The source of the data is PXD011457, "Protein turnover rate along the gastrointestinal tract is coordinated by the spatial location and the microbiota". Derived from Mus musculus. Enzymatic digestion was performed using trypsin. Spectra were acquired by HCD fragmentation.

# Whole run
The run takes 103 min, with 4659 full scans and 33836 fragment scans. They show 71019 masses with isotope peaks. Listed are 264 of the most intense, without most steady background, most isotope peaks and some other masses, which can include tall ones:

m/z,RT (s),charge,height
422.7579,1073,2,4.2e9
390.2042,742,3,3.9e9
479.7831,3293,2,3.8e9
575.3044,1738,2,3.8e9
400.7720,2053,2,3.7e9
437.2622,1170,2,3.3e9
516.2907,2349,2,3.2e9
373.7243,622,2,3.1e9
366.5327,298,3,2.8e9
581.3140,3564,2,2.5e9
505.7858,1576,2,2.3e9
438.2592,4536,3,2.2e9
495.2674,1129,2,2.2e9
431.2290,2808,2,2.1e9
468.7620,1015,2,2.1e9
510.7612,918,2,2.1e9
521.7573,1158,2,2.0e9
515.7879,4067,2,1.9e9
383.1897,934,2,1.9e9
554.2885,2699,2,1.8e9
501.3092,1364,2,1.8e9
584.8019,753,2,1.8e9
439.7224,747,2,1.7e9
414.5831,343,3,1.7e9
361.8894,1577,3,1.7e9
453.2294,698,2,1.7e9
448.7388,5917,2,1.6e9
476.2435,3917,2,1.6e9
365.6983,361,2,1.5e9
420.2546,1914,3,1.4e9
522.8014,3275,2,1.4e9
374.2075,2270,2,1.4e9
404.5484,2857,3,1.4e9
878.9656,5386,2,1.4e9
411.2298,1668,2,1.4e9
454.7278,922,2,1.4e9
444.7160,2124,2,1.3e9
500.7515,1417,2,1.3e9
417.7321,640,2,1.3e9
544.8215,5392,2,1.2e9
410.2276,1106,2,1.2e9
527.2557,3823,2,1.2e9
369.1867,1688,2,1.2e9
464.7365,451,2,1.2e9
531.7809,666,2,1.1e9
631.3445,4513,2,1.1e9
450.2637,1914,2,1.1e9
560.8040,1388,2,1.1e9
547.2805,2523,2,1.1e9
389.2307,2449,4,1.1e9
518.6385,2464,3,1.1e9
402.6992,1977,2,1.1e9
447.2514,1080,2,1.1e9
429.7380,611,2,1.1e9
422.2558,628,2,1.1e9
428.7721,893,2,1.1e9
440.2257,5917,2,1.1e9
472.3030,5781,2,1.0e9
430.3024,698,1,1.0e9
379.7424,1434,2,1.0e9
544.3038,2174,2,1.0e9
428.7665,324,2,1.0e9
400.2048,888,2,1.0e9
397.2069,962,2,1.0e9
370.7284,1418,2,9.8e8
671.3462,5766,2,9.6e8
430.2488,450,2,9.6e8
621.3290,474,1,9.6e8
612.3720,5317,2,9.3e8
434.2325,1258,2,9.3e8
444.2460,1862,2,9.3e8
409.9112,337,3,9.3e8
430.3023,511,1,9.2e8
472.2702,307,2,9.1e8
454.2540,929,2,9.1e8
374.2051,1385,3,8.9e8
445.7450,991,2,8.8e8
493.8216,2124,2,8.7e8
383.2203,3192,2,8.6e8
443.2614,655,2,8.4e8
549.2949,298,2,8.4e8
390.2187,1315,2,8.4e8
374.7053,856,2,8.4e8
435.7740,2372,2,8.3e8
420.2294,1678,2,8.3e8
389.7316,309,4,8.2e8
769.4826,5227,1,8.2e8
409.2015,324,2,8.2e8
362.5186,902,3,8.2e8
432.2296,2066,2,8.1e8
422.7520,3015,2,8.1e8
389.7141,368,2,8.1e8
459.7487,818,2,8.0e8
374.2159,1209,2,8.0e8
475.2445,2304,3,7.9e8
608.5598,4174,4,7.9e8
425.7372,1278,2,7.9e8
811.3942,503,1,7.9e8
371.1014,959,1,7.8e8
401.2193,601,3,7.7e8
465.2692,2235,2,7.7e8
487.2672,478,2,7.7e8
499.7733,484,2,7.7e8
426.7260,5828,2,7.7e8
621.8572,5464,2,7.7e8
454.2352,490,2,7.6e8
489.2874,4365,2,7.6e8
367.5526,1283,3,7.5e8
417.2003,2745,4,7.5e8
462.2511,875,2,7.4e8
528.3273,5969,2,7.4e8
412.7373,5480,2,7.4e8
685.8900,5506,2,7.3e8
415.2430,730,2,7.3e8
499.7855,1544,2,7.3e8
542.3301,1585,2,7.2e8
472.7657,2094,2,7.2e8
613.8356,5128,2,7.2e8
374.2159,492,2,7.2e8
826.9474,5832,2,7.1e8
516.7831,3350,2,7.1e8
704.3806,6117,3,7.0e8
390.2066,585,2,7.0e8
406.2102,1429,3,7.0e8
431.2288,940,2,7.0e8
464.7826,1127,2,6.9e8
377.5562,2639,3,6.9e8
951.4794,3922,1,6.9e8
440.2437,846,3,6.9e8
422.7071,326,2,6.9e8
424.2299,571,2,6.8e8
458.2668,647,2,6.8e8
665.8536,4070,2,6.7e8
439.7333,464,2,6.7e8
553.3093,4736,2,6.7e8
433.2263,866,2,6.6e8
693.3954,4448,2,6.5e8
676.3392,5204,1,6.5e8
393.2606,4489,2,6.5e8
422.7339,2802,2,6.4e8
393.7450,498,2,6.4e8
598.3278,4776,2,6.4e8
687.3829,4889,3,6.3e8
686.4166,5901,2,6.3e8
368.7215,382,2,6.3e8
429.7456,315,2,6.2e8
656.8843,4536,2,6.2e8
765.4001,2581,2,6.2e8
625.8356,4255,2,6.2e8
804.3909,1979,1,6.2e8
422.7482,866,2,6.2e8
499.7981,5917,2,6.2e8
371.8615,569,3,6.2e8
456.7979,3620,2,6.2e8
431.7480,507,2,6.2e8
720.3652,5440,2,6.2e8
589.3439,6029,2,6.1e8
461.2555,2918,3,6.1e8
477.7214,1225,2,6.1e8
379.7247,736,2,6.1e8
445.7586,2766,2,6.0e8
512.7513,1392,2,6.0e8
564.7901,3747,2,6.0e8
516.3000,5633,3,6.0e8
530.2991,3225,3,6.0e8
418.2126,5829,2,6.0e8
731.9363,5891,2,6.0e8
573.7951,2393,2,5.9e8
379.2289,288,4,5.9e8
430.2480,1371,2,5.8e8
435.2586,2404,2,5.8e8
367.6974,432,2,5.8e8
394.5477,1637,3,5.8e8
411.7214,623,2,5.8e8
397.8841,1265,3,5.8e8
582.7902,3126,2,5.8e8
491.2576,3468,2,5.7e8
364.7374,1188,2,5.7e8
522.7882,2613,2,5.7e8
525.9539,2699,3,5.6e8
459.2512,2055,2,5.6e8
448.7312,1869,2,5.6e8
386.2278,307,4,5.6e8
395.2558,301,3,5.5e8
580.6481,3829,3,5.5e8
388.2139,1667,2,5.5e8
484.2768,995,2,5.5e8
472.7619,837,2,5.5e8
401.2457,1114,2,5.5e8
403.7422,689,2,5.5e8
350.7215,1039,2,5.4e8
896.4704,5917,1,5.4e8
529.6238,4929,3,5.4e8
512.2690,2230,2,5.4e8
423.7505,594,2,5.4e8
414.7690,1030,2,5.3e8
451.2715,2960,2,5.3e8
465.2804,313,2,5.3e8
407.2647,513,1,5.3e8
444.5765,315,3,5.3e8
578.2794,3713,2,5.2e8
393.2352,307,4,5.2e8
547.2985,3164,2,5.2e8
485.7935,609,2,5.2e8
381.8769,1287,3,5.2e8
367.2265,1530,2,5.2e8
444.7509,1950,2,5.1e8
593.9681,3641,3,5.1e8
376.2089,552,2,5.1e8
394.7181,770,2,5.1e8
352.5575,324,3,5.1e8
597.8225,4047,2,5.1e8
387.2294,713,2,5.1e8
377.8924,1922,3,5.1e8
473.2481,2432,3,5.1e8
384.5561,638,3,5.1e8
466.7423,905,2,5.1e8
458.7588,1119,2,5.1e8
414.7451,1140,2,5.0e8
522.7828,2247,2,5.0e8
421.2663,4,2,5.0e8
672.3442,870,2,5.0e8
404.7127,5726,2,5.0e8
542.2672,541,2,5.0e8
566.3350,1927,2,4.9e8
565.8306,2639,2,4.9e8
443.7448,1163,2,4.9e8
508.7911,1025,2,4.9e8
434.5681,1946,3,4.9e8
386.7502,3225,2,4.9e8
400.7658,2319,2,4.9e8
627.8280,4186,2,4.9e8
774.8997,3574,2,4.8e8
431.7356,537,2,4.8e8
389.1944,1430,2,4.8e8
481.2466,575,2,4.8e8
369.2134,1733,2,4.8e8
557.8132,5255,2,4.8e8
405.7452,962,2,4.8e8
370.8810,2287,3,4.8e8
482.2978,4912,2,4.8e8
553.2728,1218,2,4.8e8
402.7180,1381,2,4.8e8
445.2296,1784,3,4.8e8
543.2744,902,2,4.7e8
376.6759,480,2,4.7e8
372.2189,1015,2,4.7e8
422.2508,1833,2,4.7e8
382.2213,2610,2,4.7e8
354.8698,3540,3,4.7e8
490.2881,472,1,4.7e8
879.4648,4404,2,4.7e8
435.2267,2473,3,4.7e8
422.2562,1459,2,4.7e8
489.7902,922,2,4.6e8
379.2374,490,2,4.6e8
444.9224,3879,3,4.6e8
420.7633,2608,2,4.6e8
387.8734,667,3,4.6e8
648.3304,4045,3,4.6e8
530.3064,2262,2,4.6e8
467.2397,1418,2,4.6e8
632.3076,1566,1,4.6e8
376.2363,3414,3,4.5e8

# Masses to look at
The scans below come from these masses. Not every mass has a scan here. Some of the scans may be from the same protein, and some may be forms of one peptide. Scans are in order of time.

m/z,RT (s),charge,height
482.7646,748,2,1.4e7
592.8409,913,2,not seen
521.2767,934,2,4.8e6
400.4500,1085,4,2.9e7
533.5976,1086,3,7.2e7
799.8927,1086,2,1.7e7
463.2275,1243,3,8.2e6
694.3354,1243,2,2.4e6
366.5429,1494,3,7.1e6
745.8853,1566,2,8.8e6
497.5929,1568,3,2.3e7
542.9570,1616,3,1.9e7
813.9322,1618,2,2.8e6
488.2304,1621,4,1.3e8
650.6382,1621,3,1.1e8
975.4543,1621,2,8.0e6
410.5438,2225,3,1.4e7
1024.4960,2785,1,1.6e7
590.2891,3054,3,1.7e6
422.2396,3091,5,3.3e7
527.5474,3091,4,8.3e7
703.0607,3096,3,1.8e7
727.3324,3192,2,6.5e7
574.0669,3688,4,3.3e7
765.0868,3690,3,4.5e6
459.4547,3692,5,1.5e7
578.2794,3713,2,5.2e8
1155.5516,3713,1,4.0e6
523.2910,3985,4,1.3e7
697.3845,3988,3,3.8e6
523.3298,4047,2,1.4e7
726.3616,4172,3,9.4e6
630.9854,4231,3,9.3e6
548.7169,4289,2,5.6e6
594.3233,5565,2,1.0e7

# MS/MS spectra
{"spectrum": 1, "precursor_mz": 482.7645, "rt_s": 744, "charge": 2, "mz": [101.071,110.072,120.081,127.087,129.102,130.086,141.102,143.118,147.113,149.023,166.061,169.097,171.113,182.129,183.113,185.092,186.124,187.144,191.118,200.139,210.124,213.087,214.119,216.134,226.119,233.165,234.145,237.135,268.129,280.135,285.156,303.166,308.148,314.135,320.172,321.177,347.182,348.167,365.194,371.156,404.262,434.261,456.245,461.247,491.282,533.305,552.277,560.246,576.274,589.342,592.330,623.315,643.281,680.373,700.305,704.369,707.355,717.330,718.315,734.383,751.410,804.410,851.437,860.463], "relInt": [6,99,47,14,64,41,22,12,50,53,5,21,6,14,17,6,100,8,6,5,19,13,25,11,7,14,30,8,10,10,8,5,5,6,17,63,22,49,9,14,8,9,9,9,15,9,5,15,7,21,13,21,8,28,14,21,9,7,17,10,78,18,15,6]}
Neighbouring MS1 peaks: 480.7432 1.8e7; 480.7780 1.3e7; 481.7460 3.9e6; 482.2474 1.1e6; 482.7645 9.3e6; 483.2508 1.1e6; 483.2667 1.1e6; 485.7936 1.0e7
Fragment assignments:
a2: 186.12
y6: 751.41
y1-H2O: 129.10
y1: 147.11
imm F: 120.08
y1-NH3: 130.09
y5: 680.37
b2: 214.12
b3-NH3: 268.13
y6-NH3: 734.38
y4: 533.31
y3: 404.26
b3: 285.16
Proposed peptide: NVAFERTK
Confidence in the match: very high, 99%
Alternatives: none close
From: Ankyrin repeat domain-containing protein 13A (Ankrd13a, Q80UP5)

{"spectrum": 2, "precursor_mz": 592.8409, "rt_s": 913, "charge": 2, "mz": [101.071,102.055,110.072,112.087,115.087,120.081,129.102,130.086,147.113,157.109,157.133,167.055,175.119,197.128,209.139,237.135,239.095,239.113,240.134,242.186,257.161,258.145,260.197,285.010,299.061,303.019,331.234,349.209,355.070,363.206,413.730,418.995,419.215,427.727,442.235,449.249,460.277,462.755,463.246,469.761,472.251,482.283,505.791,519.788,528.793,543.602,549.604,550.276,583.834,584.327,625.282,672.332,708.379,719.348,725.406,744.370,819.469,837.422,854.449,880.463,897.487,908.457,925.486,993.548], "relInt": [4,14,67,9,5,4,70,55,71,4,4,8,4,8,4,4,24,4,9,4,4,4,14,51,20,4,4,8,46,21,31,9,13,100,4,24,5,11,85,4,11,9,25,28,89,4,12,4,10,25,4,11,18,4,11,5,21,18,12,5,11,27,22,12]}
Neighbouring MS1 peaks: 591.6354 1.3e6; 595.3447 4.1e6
Fragment assignments:
b7(2+): 427.73
b8(2+): 463.25
y1: 147.11
y1-H2O: 129.10
y1-NH3: 130.09
b9(2+): 519.79
b8-NH3: 908.46
precursor-NH3(2+): 584.33
y9-H2O(2+): 505.79
b8: 925.49
b6(2+): 363.21
b6-NH3: 708.38
b7-NH3: 837.42
imm E: 102.06
y2: 260.20
b7-NH3(2+): 419.22
b7: 854.45
a8: 897.49
b6: 725.41
precursor-H2O(2+): 583.83
imm R-NH3: 112.09
b4-NH3: 482.28
y4: 460.28
y3: 331.23
y2-H2O: 242.19
Proposed peptide: RRVSPEEAIK
Confidence in the match: high, 90%
Alternatives: none close
From: Eukaryotic translation initiation factor 2 subunit 1 (Eif2s1, Q6ZWX6)

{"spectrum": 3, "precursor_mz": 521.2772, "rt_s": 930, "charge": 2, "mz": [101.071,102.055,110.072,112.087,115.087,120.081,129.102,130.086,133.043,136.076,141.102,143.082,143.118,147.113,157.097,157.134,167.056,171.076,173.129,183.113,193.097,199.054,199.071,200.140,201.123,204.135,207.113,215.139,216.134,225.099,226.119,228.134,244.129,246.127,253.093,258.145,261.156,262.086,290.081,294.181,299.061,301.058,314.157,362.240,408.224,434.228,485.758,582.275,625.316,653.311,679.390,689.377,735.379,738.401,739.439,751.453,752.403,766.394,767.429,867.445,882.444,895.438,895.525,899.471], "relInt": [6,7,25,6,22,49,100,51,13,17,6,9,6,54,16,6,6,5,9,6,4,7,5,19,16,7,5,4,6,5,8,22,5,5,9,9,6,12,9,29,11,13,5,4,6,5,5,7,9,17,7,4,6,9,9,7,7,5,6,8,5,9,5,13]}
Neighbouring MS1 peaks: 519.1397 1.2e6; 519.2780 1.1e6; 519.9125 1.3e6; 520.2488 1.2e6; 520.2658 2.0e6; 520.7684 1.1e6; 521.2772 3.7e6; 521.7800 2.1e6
Fragment assignments:
y1-H2O: 129.10
y1: 147.11
y1-NH3: 130.09
imm F: 120.08
a2: 115.09
imm Y: 136.08
y7: 899.47
b2: 143.08
b8: 895.44
a8: 867.45
y6: 752.40
y2: 261.16
y6-NH3: 735.38
imm R-NH3: 112.09
y2-NH3: 244.13
y7-NH3: 882.44
y8(2+): 485.76
Proposed peptide: AAFTRAYNK
Confidence in the match: very high, 99%
Alternatives: none close
From: Replication factor C subunit 1 (Rfc1, P35601)

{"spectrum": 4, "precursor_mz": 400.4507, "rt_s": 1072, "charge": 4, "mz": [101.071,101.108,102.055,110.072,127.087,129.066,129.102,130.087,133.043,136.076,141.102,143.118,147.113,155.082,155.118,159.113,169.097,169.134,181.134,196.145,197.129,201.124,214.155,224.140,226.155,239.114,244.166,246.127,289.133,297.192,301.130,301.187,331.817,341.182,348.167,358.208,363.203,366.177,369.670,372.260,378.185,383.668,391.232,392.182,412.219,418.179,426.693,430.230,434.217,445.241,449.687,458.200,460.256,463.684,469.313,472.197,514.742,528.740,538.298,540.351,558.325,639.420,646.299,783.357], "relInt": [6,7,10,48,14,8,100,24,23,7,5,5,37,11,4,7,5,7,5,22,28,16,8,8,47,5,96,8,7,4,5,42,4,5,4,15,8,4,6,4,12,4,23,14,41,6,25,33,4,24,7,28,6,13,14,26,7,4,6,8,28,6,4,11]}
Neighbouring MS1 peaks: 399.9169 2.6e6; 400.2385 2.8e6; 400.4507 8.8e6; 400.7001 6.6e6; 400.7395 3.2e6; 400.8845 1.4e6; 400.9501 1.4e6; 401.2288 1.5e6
Fragment assignments:
y1-H2O: 129.10
y2: 244.17
imm H: 110.07
y2-H2O: 226.16
y3: 301.19
y4-H2O: 412.22
y1: 147.11
y4: 430.23
b7(2+): 472.20
y1-NH3: 130.09
imm C(cam): 133.04
b6(2+): 392.18
b7-NH3(2+): 463.68
b6: 783.36
imm E: 102.06
b2: 289.13
a1: 101.11
imm Q: 101.07
b5: 646.30
b8(2+): 528.74
b6-NH3(2+): 383.67
Proposed peptide: KC[Carbamidomethyl]QQTHC[Carbamidomethyl]IIEGPK
Confidence in the match: very high, 99%
Alternatives: none close
From: Mucin-2 (Muc2, Q80Z19)

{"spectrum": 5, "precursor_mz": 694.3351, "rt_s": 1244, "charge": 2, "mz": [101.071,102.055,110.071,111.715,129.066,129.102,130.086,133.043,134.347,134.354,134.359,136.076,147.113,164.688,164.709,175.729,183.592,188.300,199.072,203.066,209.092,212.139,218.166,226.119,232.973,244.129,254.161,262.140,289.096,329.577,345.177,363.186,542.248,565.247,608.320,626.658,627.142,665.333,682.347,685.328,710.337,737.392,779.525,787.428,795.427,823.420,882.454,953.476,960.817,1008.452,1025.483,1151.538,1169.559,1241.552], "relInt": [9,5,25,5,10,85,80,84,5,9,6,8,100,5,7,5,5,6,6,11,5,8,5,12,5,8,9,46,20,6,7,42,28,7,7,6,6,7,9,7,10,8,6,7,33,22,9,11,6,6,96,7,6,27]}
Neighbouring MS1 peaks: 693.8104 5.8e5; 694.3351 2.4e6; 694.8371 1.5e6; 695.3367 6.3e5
Fragment assignments:
y1: 147.11
b10: 1025.48
y1-H2O: 129.10
imm C(cam): 133.04
y1-NH3: 130.09
y2: 262.14
y3: 363.19
a8: 795.43
b5: 542.25
b12: 1241.55
b8: 823.42
b3: 289.10
int. SD: 203.07
b7: 710.34
b2: 129.07
a2: 101.07
a7: 682.35
int. PR: 254.16
y2-H2O: 244.13
y5: 565.25
precursor-H2O(2+): 685.33
y3-H2O: 345.18
b10-NH3: 1008.45
Proposed peptide: GAC[Carbamidomethyl]PRPAISDTDK
Confidence in the match: very high, 99%
Alternatives: none close
From: Taperin (Tprn, A2AI08)

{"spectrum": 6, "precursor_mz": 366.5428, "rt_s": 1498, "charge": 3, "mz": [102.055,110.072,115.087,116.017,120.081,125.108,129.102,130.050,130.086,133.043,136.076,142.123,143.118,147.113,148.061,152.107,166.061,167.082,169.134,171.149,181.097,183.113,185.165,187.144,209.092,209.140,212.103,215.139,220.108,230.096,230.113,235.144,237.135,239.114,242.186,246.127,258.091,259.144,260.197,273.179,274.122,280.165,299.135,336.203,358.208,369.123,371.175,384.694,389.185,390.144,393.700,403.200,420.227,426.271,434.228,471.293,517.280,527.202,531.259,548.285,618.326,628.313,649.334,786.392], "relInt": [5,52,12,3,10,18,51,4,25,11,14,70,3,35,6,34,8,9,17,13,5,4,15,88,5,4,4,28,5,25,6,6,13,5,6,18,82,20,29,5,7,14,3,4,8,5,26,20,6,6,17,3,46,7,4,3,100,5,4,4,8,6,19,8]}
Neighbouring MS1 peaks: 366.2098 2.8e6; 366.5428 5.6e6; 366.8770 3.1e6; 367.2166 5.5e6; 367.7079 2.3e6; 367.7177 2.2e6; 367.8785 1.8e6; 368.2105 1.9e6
Fragment assignments:
imm H: 110.07
y1-H2O: 129.10
y3: 420.23
y1: 147.11
y2: 260.20
y1-NH3: 130.09
y6-H2O(2+): 384.69
y5: 649.33
y6(2+): 393.70
a2: 185.17
imm C(cam): 133.04
y6: 786.39
y2-H2O: 242.19
int. TQC[Carbamidomethyl]: 390.14
int. HTQC[Carbamidomethyl]: 527.20
y4: 548.29
y7-H2O(2+): 434.23
y4-NH3: 531.26
int. VVH: 336.20
y3-NH3: 403.20
Proposed peptide: IVVHTQC[Carbamidomethyl]IK
Confidence in the match: very high, 99%
Alternatives: none close
From: Diacylglycerol kinase zeta (Dgkz, Q80UP3)

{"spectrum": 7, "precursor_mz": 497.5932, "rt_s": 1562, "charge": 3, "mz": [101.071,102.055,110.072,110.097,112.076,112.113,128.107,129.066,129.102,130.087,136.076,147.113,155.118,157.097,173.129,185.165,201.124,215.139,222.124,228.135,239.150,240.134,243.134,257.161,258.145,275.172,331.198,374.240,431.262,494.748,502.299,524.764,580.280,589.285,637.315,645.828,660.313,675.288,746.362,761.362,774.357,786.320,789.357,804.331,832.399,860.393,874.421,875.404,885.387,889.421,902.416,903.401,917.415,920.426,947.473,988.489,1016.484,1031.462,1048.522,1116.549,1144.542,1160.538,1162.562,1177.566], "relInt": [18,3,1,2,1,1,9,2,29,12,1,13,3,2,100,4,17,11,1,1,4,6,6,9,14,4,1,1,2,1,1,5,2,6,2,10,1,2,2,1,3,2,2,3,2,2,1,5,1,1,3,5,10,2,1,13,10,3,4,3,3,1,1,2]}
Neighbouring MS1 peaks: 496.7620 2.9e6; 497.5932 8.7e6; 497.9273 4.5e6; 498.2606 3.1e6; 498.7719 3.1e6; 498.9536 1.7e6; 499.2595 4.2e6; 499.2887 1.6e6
Fragment assignments:
a2: 173.13
y1-H2O: 129.10
imm Q: 101.07
b2: 201.12
y2-NH3: 258.15
y1: 147.11
y1-NH3: 130.09
int. IE-CO: 215.14
y11(2+): 645.83
y2-H2O: 257.16
int. IE: 243.13
y10(2+): 589.29
y9(2+): 524.76
y2: 275.17
y9: 1048.52
imm E: 102.06
int. GV: 157.10
y11-NH3(2+): 637.32
int. AG: 129.07
y4: 431.26
y10-H2O(2+): 580.28
y10: 1177.57
y5: 502.30
y8: 947.47
int. VQ: 228.14
y3: 374.24
y10-NH3: 1160.54
Proposed peptide: TVIETC[Carbamidomethyl]REAGVQK
Confidence in the match: very high, 99%
Alternatives: none close
From: Sterol-4-alpha-carboxylate 3-dehydrogenase, decarboxylating (Nsdhl, Q9R1J0)

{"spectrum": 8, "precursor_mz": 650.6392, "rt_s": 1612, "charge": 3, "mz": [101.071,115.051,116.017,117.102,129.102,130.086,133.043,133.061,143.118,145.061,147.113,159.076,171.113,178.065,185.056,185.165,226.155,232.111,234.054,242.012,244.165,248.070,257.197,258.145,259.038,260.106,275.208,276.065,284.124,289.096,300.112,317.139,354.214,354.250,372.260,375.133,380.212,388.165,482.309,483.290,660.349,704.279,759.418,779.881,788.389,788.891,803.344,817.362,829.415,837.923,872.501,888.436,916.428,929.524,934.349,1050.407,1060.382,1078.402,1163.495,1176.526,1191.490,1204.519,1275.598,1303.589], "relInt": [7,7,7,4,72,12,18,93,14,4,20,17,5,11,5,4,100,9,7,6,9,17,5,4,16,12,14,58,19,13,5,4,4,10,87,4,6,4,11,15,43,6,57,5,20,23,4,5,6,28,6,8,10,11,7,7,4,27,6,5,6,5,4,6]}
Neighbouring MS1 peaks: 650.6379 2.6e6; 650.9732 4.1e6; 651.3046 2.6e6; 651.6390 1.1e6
Fragment assignments:
int. PK: 226.16
y3: 372.26
y1-H2O: 129.10
b2: 276.07
y6: 759.42
y5: 660.35
y15(2+): 837.92
b10: 1078.40
y14(2+) M+1: 788.89
y1: 147.11
y14(2+): 788.39
imm C(cam): 133.04
a2: 248.07
y4-NH3: 483.29
int. GI-CO: 143.12
y2: 275.21
int. C[Carbamidomethyl]Q: 289.10
y1-NH3: 130.09
int. C[Carbamidomethyl]V: 260.11
y4-H2O: 482.31
y8: 929.52
y3-H2O: 354.25
int. C[Carbamidomethyl]V-CO: 232.11
b8: 934.35
imm Q: 101.07
a10: 1050.41
int. GG: 115.05
y15-NH3(2+): 829.42
a11: 1163.50
y6(2+): 380.21
y7: 872.50
b11: 1191.49
int. GI: 171.11
y2-H2O: 257.20
y14-NH3(2+): 779.88
int. C[Carbamidomethyl]R: 317.14
int. GS: 145.06
b3: 375.13
int. VC[Carbamidomethyl]Q: 388.17
int. SGI: 258.15
int. QPK: 354.21
Proposed peptide: DC[Carbamidomethyl]VC[Carbamidomethyl]REGGSGIVC[Carbamidomethyl]QPKK
Confidence in the match: very high, 99%
Alternatives: none close
From: Mucin-2 (Muc2, Q80Z19)

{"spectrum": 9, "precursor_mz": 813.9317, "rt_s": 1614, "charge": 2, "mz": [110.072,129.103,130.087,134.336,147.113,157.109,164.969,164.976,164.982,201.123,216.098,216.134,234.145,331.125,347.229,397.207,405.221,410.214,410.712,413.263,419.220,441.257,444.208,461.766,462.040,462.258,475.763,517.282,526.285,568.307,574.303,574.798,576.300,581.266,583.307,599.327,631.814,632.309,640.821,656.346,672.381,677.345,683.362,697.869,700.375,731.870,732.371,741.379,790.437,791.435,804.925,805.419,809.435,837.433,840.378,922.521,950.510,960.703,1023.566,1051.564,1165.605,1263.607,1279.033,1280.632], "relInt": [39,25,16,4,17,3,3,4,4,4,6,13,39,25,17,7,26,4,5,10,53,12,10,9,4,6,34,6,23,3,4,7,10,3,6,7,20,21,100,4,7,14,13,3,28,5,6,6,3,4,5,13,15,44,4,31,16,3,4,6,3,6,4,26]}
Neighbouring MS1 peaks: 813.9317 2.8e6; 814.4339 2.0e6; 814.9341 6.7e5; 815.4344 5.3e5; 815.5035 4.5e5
Fragment assignments:
b12(2+): 640.82
b8(2+): 419.22
b8: 837.43
imm H: 110.07
y2: 234.15
b9(2+): 475.76
a9: 922.52
b7: 700.38
b12: 1280.63
int. TND: 331.13
y1-H2O: 129.10
b10(2+): 526.29
b12-NH3(2+): 632.31
b12-H2O(2+): 631.81
y1: 147.11
y3: 347.23
b9: 950.51
y1-NH3: 130.09
a8: 809.44
y6: 677.35
precursor-NH3(2+): 805.42
y2-H2O: 216.13
b4: 441.26
a4: 413.26
int. LTND: 444.21
y5: 576.30
b6: 599.33
b11-NH3(2+): 574.80
a7: 672.38
y4: 462.26
b10: 1051.56
b10-H2O(2+): 517.28
int. TN: 216.10
b11(2+): 583.31
b12-NH3: 1263.61
b14-NH3(2+): 732.37
b8-NH3(2+): 410.71
b14-H2O(2+): 731.87
precursor-H2O(2+): 804.93
b8-H2O(2+): 410.21
int. VT: 201.12
b11-H2O(2+): 574.30
a10: 1023.57
b11: 1165.61
y7: 790.44
Proposed peptide: RGQVTGTHLTNDISK
Confidence in the match: very high, 99%
Alternatives: none close
From: Sterol-4-alpha-carboxylate 3-dehydrogenase, decarboxylating (Nsdhl, Q9R1J0)

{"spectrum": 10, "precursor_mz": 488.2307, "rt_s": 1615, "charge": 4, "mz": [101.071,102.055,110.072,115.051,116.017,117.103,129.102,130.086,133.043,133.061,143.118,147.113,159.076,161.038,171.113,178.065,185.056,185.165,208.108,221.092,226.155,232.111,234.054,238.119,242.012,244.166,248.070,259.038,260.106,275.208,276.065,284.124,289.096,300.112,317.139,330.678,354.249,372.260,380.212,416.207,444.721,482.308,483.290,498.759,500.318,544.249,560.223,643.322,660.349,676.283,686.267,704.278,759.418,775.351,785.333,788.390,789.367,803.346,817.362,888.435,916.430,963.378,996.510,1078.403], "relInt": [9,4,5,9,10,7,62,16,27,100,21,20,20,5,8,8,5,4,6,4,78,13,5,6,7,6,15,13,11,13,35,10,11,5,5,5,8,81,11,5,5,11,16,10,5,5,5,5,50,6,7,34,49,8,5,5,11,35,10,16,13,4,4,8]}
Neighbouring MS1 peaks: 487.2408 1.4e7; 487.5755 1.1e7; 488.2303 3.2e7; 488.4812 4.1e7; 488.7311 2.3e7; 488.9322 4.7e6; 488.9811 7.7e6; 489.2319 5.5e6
The same neutral mass as scan 8, at another charge and at about the same time. The peaks in common include that scan's b10, y1, y2, y3, y5, y6, y6(2+) and y14(2+).
Fragment assignments:
y3: 372.26
y1-H2O: 129.10
y5: 660.35
y6: 759.42
b2: 276.07
imm C(cam): 133.04
y1: 147.11
y4-NH3: 483.29
y1-NH3: 130.09
a2: 248.07
y2: 275.21
y4-H2O: 482.31
y6(2+): 380.21
imm Q: 101.07
b10: 1078.40
y3-H2O: 354.25
y5-NH3: 643.32
int. VC[Carbamidomethyl]R: 416.21
y4: 500.32
y5(2+): 330.68
y14(2+): 788.39
imm E: 102.06
Proposed peptide: DC[Carbamidomethyl]VC[Carbamidomethyl]REGGSGIVC[Carbamidomethyl]QPKK
Confidence in the match: very high, 99%
Alternatives: none close
From: Mucin-2 (Muc2, Q80Z19)

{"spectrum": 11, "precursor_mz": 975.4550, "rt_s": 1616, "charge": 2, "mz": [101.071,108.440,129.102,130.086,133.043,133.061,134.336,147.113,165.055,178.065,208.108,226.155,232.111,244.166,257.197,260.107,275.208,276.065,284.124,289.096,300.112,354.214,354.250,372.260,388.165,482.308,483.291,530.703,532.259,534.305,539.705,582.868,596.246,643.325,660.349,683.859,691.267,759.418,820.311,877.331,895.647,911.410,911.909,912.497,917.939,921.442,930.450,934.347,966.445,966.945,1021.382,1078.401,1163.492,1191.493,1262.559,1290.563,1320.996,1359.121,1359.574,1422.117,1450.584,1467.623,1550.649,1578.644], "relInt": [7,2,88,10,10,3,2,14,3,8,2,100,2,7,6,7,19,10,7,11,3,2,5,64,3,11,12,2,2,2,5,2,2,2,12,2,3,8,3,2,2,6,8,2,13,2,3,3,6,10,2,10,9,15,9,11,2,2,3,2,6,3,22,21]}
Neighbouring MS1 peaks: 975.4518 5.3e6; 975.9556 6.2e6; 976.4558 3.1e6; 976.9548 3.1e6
The same neutral mass as scan 8, in a different charge state and at about the same time. The peaks in common include that scan's b8, b10, b11, y1, y2, y3, y5 and y6.
Fragment assignments:
int. PK: 226.16
y1-H2O: 129.10
y3: 372.26
a14: 1550.65
b14: 1578.64
y2: 275.21
b11: 1191.49
y1: 147.11
y16(2+): 917.94
y4-NH3: 483.29
y5: 660.35
y4-H2O: 482.31
b12: 1290.56
int. C[Carbamidomethyl]Q: 289.10
b2: 276.07
b10: 1078.40
precursor-NH3(2+): 966.95
y1-NH3: 130.09
imm C(cam): 133.04
a11: 1163.49
a12: 1262.56
y6: 759.42
int. C[Carbamidomethyl]V: 260.11
imm Q: 101.07
precursor-H2O(2+): 966.45
y2-H2O: 257.20
b13: 1450.58
b10(2+): 539.71
y3-H2O: 354.25
b8: 934.35
b5: 691.27
int. VC[Carbamidomethyl]Q: 388.17
b6: 820.31
y5-NH3: 643.33
int. C[Carbamidomethyl]V-CO: 232.11
b11(2+): 596.25
y8-NH3: 912.50
b10-H2O(2+): 530.70
b9: 1021.38
b7: 877.33
int. QPK: 354.21
Proposed peptide: DC[Carbamidomethyl]VC[Carbamidomethyl]REGGSGIVC[Carbamidomethyl]QPKK
Confidence in the match: very high, 99%
Alternatives: none close
From: Mucin-2 (Muc2, Q80Z19)

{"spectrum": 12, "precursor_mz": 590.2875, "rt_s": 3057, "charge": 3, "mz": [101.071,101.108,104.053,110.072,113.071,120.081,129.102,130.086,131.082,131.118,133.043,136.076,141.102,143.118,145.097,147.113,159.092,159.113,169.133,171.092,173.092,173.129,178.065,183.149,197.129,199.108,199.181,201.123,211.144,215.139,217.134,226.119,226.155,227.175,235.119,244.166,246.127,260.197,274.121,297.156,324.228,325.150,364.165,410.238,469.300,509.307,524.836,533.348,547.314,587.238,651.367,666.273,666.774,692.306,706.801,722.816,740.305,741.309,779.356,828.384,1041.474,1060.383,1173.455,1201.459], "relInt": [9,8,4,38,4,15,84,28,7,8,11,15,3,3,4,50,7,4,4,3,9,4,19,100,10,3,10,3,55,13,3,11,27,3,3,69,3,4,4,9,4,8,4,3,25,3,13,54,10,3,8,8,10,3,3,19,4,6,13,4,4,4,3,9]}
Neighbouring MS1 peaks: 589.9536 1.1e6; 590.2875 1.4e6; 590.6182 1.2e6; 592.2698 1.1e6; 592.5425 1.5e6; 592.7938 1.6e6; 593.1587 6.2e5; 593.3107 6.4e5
Fragment assignments:
a2: 183.15
y1-H2O: 129.10
y2: 244.17
b2: 211.14
y1: 147.11
imm H: 110.07
y1-NH3: 130.09
y2-H2O: 226.16
y11(2+): 722.82
y12(2+): 779.36
imm C(cam): 133.04
y10(2+) M+1: 666.77
int. II-CO: 199.18
y10(2+): 666.27
y5: 651.37
imm K: 101.11
imm M: 104.05
b3: 324.23
int. IC[Carbamidomethyl]: 274.12
int. IC[Carbamidomethyl]-CO: 246.13
int. II: 227.18
int. HP: 235.12
Proposed peptide: IPIIC[Carbamidomethyl]MC[Carbamidomethyl]NDRNHPK selected as M+1
Confidence in the match: high, 85%
Alternatives: none close
From: Replication factor C subunit 1 (Rfc1, P35601)

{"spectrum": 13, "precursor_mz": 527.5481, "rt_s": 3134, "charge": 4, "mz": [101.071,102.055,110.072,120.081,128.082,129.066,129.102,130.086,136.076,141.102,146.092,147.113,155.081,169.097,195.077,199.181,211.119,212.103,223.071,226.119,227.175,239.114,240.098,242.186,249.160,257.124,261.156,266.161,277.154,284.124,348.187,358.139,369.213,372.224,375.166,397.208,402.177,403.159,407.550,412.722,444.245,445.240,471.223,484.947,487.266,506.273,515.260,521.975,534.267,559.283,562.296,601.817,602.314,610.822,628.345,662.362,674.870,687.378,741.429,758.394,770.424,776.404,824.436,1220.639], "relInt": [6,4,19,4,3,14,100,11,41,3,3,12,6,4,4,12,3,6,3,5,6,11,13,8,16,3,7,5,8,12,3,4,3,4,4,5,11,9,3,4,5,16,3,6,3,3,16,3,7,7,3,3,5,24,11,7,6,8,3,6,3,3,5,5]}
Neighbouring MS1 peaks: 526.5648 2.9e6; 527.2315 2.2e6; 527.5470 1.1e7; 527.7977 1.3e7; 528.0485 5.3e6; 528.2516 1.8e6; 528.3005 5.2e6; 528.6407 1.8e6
Fragment assignments:
y1-H2O: 129.10
imm Y: 136.08
y11(2+): 610.82
imm H: 110.07
y4: 445.24
int. YI-CO: 249.16
b4-H2O: 515.26
b2-NH3: 240.10
int. II-CO: 199.18
int. PGE: 284.12
y1: 147.11
b2-H2O: 239.11
b5-H2O: 628.35
y1-NH3: 130.09
b3-H2O: 402.18
b3-NH3: 403.16
int. YI: 277.15
int. LK: 242.19
y6: 687.38
y5: 559.28
y2: 261.16
int. PGEIHK: 662.36
int. PGEIH: 534.27
int. PG: 155.08
int. NP: 212.10
int. II: 227.18
a1: 101.07
y12(2+): 674.87
y7: 824.44
int. HK: 266.16
int. PGEI: 397.21
y11-NH3(2+): 602.31
y11: 1220.64
y7(2+): 412.72
imm E: 102.06
b2: 257.12
y11-H2O(2+): 601.82
b6-H2O: 741.43
y10(2+): 562.30
y3: 348.19
y11(3+): 407.55
Proposed peptide: QQYIILKPGEIHKNPSNK
Confidence in the match: very high, 99%
Alternatives: none close
From: Mucin-2 (Muc2, Q80Z19)

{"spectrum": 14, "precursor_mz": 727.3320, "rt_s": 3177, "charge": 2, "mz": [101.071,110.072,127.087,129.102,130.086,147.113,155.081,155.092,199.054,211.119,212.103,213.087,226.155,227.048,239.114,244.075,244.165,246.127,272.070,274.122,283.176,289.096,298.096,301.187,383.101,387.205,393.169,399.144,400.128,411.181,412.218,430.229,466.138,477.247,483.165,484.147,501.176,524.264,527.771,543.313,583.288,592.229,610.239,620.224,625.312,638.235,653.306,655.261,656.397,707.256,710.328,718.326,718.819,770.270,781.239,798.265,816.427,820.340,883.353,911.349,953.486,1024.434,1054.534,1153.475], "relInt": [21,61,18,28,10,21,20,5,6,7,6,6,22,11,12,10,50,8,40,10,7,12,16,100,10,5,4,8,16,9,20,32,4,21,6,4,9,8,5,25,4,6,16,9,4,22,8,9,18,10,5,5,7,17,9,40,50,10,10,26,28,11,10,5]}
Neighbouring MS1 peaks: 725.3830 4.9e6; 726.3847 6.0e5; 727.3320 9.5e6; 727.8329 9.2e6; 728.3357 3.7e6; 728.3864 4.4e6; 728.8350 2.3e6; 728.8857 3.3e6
Compared with scan 4, this peptide measures about 145.12 Da lighter. Shared peaks include that scan's y1, y2, y3 and y4. Shifted by that mass: scan 4's b5 to 501.18 (b4 here), b6 to 638.24 (b5 here).
Fragment assignments:
y3: 301.19
imm H: 110.07
y7: 816.43
y2: 244.17
b2-NH3: 272.07
b6: 798.27
y4: 430.23
y1-H2O: 129.10
y8: 953.49
b7: 911.35
y5: 543.31
y2-H2O: 226.16
b5: 638.24
y8(2+): 477.25
imm Q: 101.07
y1: 147.11
y4-H2O: 412.22
int. GP: 155.08
int. GP-CO: 127.09
y6: 656.40
a6: 770.27
b3: 400.13
a5: 610.24
int. HC[Carbamidomethyl]: 298.10
b2: 289.10
int. TH: 239.11
b8: 1024.43
b3-NH3: 383.10
y9: 1054.53
int. C[Carbamidomethyl]I: 274.12
y1-NH3: 130.09
a7: 883.35
b4: 501.18
b6-NH3: 781.24
b5-H2O: 620.22
int. HC[Carbamidomethyl]I: 411.18
int. C[Carbamidomethyl]I-CO: 246.13
int. HC[Carbamidomethyl]II: 524.26
int. THC[Carbamidomethyl]: 399.14
int. TH-CO: 211.12
precursor-NH3(2+): 718.82
y3-H2O: 283.18
b4-H2O: 483.17
int. Q[Ammonia-loss]T: 213.09
precursor-H2O(2+): 718.33
b9: 1153.48
y9(2+): 527.77
int. C[Carbamidomethyl]II: 387.21
y10(2+): 583.29
b4-NH3: 484.15
Proposed peptide: C[Carbamidomethyl]QQ[Ammonia-loss]THC[Carbamidomethyl]IIEGPK
Confidence in the match: moderate, 75%
Alternatives: none close
From: Mucin-2 (Muc2, Q80Z19), if the peptide is right

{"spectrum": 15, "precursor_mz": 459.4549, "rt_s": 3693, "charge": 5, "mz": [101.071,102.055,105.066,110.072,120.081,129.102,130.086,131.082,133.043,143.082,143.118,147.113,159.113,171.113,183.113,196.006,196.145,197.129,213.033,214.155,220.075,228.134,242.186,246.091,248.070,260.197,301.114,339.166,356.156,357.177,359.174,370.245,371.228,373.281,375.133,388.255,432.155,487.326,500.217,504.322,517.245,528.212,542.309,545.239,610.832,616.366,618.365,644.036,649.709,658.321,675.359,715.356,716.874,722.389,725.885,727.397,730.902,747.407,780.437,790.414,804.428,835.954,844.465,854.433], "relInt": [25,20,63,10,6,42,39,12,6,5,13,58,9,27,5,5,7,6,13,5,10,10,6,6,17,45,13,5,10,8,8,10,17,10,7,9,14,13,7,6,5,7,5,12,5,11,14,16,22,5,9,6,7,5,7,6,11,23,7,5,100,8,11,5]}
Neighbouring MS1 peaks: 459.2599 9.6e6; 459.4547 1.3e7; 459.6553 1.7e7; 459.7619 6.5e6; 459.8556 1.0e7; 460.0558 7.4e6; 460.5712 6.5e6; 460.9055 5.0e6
Fragment assignments:
y1: 147.11
y2: 260.20
y1-H2O: 129.10
y1-NH3: 130.09
imm Q: 101.07
y16(3+): 649.71
imm E: 102.06
y3-NH3: 371.23
y4: 487.33
y5: 616.37
imm H: 110.07
y3-H2O: 370.25
y3: 388.26
a2: 159.11
y11-NH3(2+): 675.36
int. QEV: 357.18
imm C(cam): 133.04
y2-H2O: 242.19
y6-NH3: 727.40
int. QEV-H2O: 339.17
Proposed peptide: VSC[Carbamidomethyl]PRTLIVRHETQEVQIK
Confidence in the match: high, 90%
Alternatives: none close
From: Mucin-2 (Muc2, Q80Z19)

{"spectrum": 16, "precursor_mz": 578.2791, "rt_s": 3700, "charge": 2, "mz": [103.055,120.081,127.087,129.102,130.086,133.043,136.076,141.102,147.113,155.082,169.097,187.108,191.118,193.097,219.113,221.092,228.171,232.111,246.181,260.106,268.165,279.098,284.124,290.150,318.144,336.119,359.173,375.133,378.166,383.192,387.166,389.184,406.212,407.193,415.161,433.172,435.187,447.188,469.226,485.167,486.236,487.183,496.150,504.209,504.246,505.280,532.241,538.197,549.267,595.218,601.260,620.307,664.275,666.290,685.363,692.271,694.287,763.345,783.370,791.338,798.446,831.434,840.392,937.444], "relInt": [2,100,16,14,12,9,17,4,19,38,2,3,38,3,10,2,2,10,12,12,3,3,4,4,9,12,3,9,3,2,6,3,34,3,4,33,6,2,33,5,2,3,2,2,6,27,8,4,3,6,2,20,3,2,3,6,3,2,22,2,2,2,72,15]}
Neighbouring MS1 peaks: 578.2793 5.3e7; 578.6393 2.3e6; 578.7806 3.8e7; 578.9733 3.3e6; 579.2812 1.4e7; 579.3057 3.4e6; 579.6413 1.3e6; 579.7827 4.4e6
Fragment assignments:
imm F: 120.08
y7: 840.39
int. PG: 155.08
a2: 191.12
y3: 406.21
int. PGYD: 433.17
y8(2+): 469.23
y4: 505.28
y6: 783.37
y5: 620.31
y1: 147.11
imm Y: 136.08
int. PG-CO: 127.09
y8: 937.44
y1-H2O: 129.10
y2: 246.18
y1-NH3: 130.09
int. VC[Carbamidomethyl]: 260.11
int. GYD: 336.12
int. VC[Carbamidomethyl]-CO: 232.11
b2: 219.11
imm C(cam): 133.04
int. PGY: 318.14
int. DVC[Carbamidomethyl]: 375.13
int. PGYDV: 532.24
int. PGYDVC[Carbamidomethyl]: 692.27
int. GYDV: 435.19
int. YDVC[Carbamidomethyl]: 538.20
int. AP-CO: 141.10
int. VC[Carbamidomethyl]V: 359.17
int. GY-CO: 193.10
int. YDV: 378.17
int. YD: 279.10
y3-NH3: 389.18
int. AP: 169.10
y2-H2O: 228.17
int. GY: 221.09
Proposed peptide: FAPGYDVC[Carbamidomethyl]VK
Confidence in the match: very high, 99%
Alternatives: none close
From: Mucin-2 (Muc2, Q80Z19)

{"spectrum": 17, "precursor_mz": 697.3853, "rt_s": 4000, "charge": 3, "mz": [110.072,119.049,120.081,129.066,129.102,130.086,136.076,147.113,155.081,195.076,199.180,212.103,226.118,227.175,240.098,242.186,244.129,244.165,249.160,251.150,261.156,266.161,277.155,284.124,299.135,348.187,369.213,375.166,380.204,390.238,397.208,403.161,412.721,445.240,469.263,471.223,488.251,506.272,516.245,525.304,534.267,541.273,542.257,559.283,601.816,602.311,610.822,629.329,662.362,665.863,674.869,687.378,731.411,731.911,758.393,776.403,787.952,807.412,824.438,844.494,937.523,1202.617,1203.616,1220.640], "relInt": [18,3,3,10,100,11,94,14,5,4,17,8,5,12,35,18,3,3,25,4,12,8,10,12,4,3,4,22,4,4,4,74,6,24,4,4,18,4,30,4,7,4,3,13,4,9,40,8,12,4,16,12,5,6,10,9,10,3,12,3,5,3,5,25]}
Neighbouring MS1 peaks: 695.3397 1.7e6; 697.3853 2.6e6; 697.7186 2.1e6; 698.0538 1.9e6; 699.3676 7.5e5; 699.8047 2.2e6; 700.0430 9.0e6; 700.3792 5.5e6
Against scan 13, the neutral mass is about 17.03 Da lighter. The peaks in common include that scan's y4, y5, y6, y7, y7(2+), y11, y11(2+) and y12(2+). Shifted by that mass: that scan's b2 to 240.10.
Fragment assignments:
y1-H2O: 129.10
imm Y: 136.08
b3: 403.16
y11(2+): 610.82
b2: 240.10
b4: 516.25
int. YI-CO: 249.16
y11: 1220.64
y4: 445.24
a3: 375.17
imm H: 110.07
a4: 488.25
int. LK: 242.19
int. II-CO: 199.18
y12(2+): 674.87
y1: 147.11
y5: 559.28
int. PGEIHK: 662.36
y2: 261.16
int. II: 227.18
y6: 687.38
y7: 824.44
int. PGE: 284.12
y1-NH3: 130.09
y14(2+): 787.95
int. YI: 277.16
y11-NH3(2+): 602.31
a2: 212.10
b5: 629.33
int. HK: 266.16
int. PGEIH: 534.27
y7(2+): 412.72
y13(2+) M+1: 731.91
y11-NH3: 1203.62
y13(2+): 731.41
y8: 937.52
int. PG: 155.08
int. PGEI: 397.21
int. NPS: 299.14
int. IH: 251.15
y8(2+): 469.26
y11-H2O(2+): 601.82
y5-H2O: 541.27
int. YII: 390.24
y12-H2O(2+): 665.86
int. HKN: 380.20
y15(2+): 844.49
y3: 348.19
y2-NH3: 244.13
y7-NH3: 807.41
y11-H2O: 1202.62
y5-NH3: 542.26
Proposed peptide: [Gln->pyro-Glu]-QQYIILKPGEIHKNPSNK
Confidence in the match: very high, 99%
Alternatives: none close
From: Mucin-2 (Muc2, Q80Z19)

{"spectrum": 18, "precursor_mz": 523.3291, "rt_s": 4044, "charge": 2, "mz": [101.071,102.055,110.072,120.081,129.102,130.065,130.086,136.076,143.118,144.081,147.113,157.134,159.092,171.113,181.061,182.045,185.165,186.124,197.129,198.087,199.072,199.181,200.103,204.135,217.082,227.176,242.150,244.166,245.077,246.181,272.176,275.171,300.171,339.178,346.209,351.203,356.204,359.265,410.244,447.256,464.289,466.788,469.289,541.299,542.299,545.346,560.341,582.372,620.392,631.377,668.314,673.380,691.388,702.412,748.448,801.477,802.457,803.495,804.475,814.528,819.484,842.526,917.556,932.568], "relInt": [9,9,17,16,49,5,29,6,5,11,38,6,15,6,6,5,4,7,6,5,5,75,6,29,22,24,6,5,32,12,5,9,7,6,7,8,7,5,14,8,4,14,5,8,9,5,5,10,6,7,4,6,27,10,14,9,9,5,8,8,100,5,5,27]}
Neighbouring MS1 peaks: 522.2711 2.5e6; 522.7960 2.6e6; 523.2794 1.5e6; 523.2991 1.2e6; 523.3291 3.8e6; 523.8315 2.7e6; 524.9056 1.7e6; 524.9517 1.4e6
Fragment assignments:
y7: 819.48
a2: 199.18
y1-H2O: 129.10
y1: 147.11
y1-NH3: 130.09
y2: 204.14
y8: 932.57
b2: 227.18
imm F: 120.08
y7(2+): 410.24
y8(2+): 466.79
y6: 748.45
b5: 582.37
y7-NH3: 802.46
imm Q: 101.07
a7: 814.53
y3: 351.20
y4-NH3: 447.26
int. AQR: 356.20
y2-H2O: 186.12
y5: 620.39
int. AQ: 200.10
b7: 842.53
int. LAQR: 469.29
y4: 464.29
Proposed peptide: LLAQRLFGK
Confidence in the match: very high, 99%
Alternatives: none close
From: Thioredoxin reductase 2, mitochondrial (Txnrd2, Q9JLT4)

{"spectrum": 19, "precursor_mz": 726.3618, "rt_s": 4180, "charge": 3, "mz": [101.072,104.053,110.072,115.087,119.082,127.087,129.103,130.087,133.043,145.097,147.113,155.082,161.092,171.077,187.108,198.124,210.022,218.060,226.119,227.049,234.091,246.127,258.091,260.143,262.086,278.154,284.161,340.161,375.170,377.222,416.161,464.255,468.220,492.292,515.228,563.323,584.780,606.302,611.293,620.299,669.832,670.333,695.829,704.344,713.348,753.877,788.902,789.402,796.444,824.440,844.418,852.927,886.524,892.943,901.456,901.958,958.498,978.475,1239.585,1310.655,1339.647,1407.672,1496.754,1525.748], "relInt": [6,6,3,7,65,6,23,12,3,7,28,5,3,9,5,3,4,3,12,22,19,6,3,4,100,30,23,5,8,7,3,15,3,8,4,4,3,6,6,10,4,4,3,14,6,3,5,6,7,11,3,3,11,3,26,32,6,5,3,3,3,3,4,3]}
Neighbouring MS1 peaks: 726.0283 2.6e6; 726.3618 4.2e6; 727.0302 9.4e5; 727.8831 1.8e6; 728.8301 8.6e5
Fragment assignments:
b2: 262.09
y16(2+) M+1: 901.96
y2: 278.15
y1: 147.11
y16(2+): 901.46
y1-H2O: 129.10
a2: 234.09
y4: 464.26
int. PQ: 226.12
y1-NH3: 130.09
b3: 375.17
y3: 377.22
imm M: 104.05
imm Q: 101.07
y14(2+) M+1: 789.40
y9: 978.48
y14(2+): 788.90
int. PQN: 340.16
int. VS: 187.11
int. PC[Carbamidomethyl]SAV: 515.23
y2-H2O: 260.14
y5: 563.32
y16-NH3(2+): 892.94
int. PQNQ: 468.22
int. PQ-CO: 198.12
int. PC[Carbamidomethyl]SA: 416.16
int. PC[Carbamidomethyl]: 258.09
y15-NH3(2+): 844.42
imm C(cam): 133.04
y15(2+): 852.93
Proposed peptide: TC[Carbamidomethyl]IPQNQTRVPC[Carbamidomethyl]SAVSVMK selected as M+1
Confidence in the match: very high, 99%
Alternatives: none close
From: Mucin-2 (Muc2, Q80Z19)

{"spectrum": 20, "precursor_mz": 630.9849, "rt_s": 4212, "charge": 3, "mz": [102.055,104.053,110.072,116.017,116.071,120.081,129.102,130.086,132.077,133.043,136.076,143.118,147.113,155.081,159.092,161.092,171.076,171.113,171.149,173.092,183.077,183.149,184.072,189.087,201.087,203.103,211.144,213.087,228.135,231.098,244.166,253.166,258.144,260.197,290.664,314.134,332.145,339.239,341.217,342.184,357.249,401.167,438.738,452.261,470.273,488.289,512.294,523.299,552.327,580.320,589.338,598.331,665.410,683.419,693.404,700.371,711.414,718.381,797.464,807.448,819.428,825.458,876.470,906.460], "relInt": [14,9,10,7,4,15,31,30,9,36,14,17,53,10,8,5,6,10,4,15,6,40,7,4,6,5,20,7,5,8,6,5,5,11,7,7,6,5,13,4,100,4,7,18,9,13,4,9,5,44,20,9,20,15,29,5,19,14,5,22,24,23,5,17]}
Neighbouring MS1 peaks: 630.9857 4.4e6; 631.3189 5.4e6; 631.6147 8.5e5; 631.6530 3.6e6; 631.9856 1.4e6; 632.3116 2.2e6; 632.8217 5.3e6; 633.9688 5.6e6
Fragment assignments:
y3: 357.25
y1: 147.11
b6-H2O: 580.32
int. PI-CO: 183.15
imm C(cam): 133.04
y1-H2O: 129.10
y1-NH3: 130.09
b7-H2O: 693.40
y7: 819.43
b8: 825.46
b8-H2O: 807.45
y5: 589.34
int. PI: 211.14
b7: 711.41
b4-H2O: 452.26
int. GL-CO: 143.12
y8: 906.46
a7: 683.42
a2: 173.09
a1: 102.06
y6: 718.38
y4: 488.29
y2: 260.20
int. GL: 171.11
imm M: 104.05
b4: 470.27
b5-H2O: 523.30
b6: 598.33
int. TE: 231.10
int. TE-H2O: 213.09
int. TET-H2O: 314.13
b6-H2O(2+): 290.66
int. TET: 332.15
int. ST-H2O: 171.08
b2: 201.09
b2-H2O: 183.08
int. LN: 228.14
int. ST-CO: 161.09
int. TE-CO: 203.10
y3-H2O: 339.24
y6-H2O: 700.37
a8: 797.46
int. ST: 189.09
int. MPI: 342.18
Proposed peptide: EALRAGLNC[Carbamidomethyl]STETMPIK
Confidence in the match: very high, 99%
Alternatives: none close
From: Eukaryotic translation initiation factor 2 subunit 1 (Eif2s1, Q6ZWX6)

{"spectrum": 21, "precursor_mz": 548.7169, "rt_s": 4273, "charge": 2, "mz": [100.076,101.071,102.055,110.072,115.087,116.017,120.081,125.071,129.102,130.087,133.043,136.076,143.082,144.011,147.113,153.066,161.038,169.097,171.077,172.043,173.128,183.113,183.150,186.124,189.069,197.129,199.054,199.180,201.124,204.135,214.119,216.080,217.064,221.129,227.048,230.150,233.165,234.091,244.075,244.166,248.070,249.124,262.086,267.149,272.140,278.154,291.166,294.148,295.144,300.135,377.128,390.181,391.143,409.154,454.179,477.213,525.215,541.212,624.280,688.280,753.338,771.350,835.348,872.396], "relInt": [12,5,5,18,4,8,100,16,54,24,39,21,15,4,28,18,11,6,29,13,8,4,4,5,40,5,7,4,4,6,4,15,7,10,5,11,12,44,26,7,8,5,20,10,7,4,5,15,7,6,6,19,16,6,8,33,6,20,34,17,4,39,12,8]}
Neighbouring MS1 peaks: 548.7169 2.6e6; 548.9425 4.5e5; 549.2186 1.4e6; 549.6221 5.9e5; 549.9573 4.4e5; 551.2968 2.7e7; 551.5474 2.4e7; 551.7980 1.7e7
Fragment assignments:
imm F: 120.08
y1-H2O: 129.10
a2: 234.09
a1: 133.04
y6-CH4SO: 771.35
y5-CH4SO: 624.28
y4-CH4SO: 477.21
y1: 147.11
b2-H2O: 244.08
y1-NH3: 130.09
b2: 262.09
y4: 541.21
y3-CH4SO: 390.18
y5: 688.28
b3-H2O: 391.14
y2: 294.15
y6: 835.35
y2-CH4SO: 230.15
y7-CH4SO: 872.40
y3: 454.18
b3: 409.15
Proposed peptide: C[Carbamidomethyl]TFFSC[Carbamidomethyl]M[Oxidation]K
Confidence in the match: very high, 99%
Alternatives: none close
From: Mucin-2 (Muc2, Q80Z19)

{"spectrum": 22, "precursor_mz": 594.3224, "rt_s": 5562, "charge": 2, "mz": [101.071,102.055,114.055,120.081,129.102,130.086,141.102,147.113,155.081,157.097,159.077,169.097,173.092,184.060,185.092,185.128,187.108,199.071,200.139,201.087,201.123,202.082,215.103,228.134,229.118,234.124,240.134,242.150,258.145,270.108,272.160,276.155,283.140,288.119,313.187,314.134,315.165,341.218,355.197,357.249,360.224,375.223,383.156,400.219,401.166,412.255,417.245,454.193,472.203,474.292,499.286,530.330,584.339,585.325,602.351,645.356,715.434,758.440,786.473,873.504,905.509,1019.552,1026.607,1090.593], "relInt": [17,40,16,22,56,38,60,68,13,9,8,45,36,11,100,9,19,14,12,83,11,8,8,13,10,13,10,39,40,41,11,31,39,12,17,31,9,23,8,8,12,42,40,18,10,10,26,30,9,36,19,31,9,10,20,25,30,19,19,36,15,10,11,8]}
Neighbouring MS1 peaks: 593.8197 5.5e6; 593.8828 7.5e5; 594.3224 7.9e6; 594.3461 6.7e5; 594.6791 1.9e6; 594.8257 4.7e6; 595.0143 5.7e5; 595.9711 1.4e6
Fragment assignments:
y1: 147.11
a2: 141.10
y1-H2O: 129.10
b2: 169.10
b3: 283.14
y1-NH3: 130.09
y6: 530.33
y5: 417.25
y7: 645.36
imm F: 120.08
y8: 758.44
y5-NH3: 400.22
y9: 905.51
int. LGG: 228.13
y4: 360.22
y10: 1019.55
precursor-H2O(2+): 585.33
y11: 1090.59
Proposed peptide: PANFLDLGGGVK
Confidence in the match: high, 90%
Alternatives: none close

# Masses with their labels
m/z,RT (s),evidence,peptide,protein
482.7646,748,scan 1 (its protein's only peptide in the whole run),NVAFERTK,Ankrd13a (rests on one peptide)
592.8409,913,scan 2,RRVSPEEAIK,Eif2s1
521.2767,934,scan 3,AAFTRAYNK,Rfc1
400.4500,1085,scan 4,KC[Carbamidomethyl]QQTHC[Carbamidomethyl]IIEGPK,Muc2
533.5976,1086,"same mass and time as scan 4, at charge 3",KC[Carbamidomethyl]QQTHC[Carbamidomethyl]IIEGPK,Muc2
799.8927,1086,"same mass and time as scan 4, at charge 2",KC[Carbamidomethyl]QQTHC[Carbamidomethyl]IIEGPK,Muc2
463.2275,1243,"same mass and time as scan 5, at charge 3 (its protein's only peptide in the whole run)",GAC[Carbamidomethyl]PRPAISDTDK,Tprn (rests on one peptide)
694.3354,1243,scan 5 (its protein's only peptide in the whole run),GAC[Carbamidomethyl]PRPAISDTDK,Tprn (rests on one peptide)
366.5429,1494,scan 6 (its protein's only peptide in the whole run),IVVHTQC[Carbamidomethyl]IK,Dgkz (rests on one peptide)
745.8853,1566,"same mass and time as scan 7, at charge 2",TVIETC[Carbamidomethyl]REAGVQK,Nsdhl
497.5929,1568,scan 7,TVIETC[Carbamidomethyl]REAGVQK,Nsdhl
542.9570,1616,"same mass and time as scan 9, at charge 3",RGQVTGTHLTNDISK,Nsdhl
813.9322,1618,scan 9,RGQVTGTHLTNDISK,Nsdhl
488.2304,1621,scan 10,DC[Carbamidomethyl]VC[Carbamidomethyl]REGGSGIVC[Carbamidomethyl]QPKK,Muc2
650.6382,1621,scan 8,DC[Carbamidomethyl]VC[Carbamidomethyl]REGGSGIVC[Carbamidomethyl]QPKK,Muc2
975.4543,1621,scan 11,DC[Carbamidomethyl]VC[Carbamidomethyl]REGGSGIVC[Carbamidomethyl]QPKK,Muc2
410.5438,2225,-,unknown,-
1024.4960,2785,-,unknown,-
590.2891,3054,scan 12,IPIIC[Carbamidomethyl]MC[Carbamidomethyl]NDRNHPK selected as M+1,Rfc1
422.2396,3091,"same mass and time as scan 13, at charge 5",QQYIILKPGEIHKNPSNK,Muc2
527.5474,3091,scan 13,QQYIILKPGEIHKNPSNK,Muc2
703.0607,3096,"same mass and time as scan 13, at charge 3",QQYIILKPGEIHKNPSNK,Muc2
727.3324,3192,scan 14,C[Carbamidomethyl]QQ[Ammonia-loss]THC[Carbamidomethyl]IIEGPK (uncertain),"Muc2, if the peptide is right"
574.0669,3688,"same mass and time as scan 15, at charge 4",VSC[Carbamidomethyl]PRTLIVRHETQEVQIK,Muc2
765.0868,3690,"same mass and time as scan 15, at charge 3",VSC[Carbamidomethyl]PRTLIVRHETQEVQIK,Muc2
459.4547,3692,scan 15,VSC[Carbamidomethyl]PRTLIVRHETQEVQIK,Muc2
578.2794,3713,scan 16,FAPGYDVC[Carbamidomethyl]VK,Muc2
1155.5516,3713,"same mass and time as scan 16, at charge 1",FAPGYDVC[Carbamidomethyl]VK,Muc2
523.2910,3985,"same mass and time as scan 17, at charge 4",[Gln->pyro-Glu]-QQYIILKPGEIHKNPSNK,Muc2
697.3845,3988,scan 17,[Gln->pyro-Glu]-QQYIILKPGEIHKNPSNK,Muc2
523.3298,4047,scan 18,LLAQRLFGK,Txnrd2
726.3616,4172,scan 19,TC[Carbamidomethyl]IPQNQTRVPC[Carbamidomethyl]SAVSVMK selected as M+1,Muc2
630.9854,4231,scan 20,EALRAGLNC[Carbamidomethyl]STETMPIK,Eif2s1
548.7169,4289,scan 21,C[Carbamidomethyl]TFFSC[Carbamidomethyl]M[Oxidation]K,Muc2
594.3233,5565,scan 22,PANFLDLGGGVK,-

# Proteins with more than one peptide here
- Scans 2 and 20: 2 peptides of Eukaryotic translation initiation factor 2 subunit 1 (Eif2s1, Q6ZWX6). These scans cover residues 88-97 and 210-226 of its 315 residues.
- Scans 3 and 12: 2 peptides of Replication factor C subunit 1 (Rfc1, P35601). These scans cover residues 730-743 and 1044-1052 of its 1131 residues.
- Scans 4, 8, 10, 11, 13, 15, 16, 17, 19 and 21: 7 peptides of Mucin-2 (Muc2, Q80Z19). These scans cover residues 3934-3952, 4200-4209, 4233-4249, 4385-4423 and 4460-4478 of its 4576 residues. Scan 14 may belong here too.
- Scans 7 and 9: 2 peptides of Sterol-4-alpha-carboxylate 3-dehydrogenase, decarboxylating (Nsdhl, Q9R1J0). These scans cover residues 11-25 and 116-128 of its 362 residues.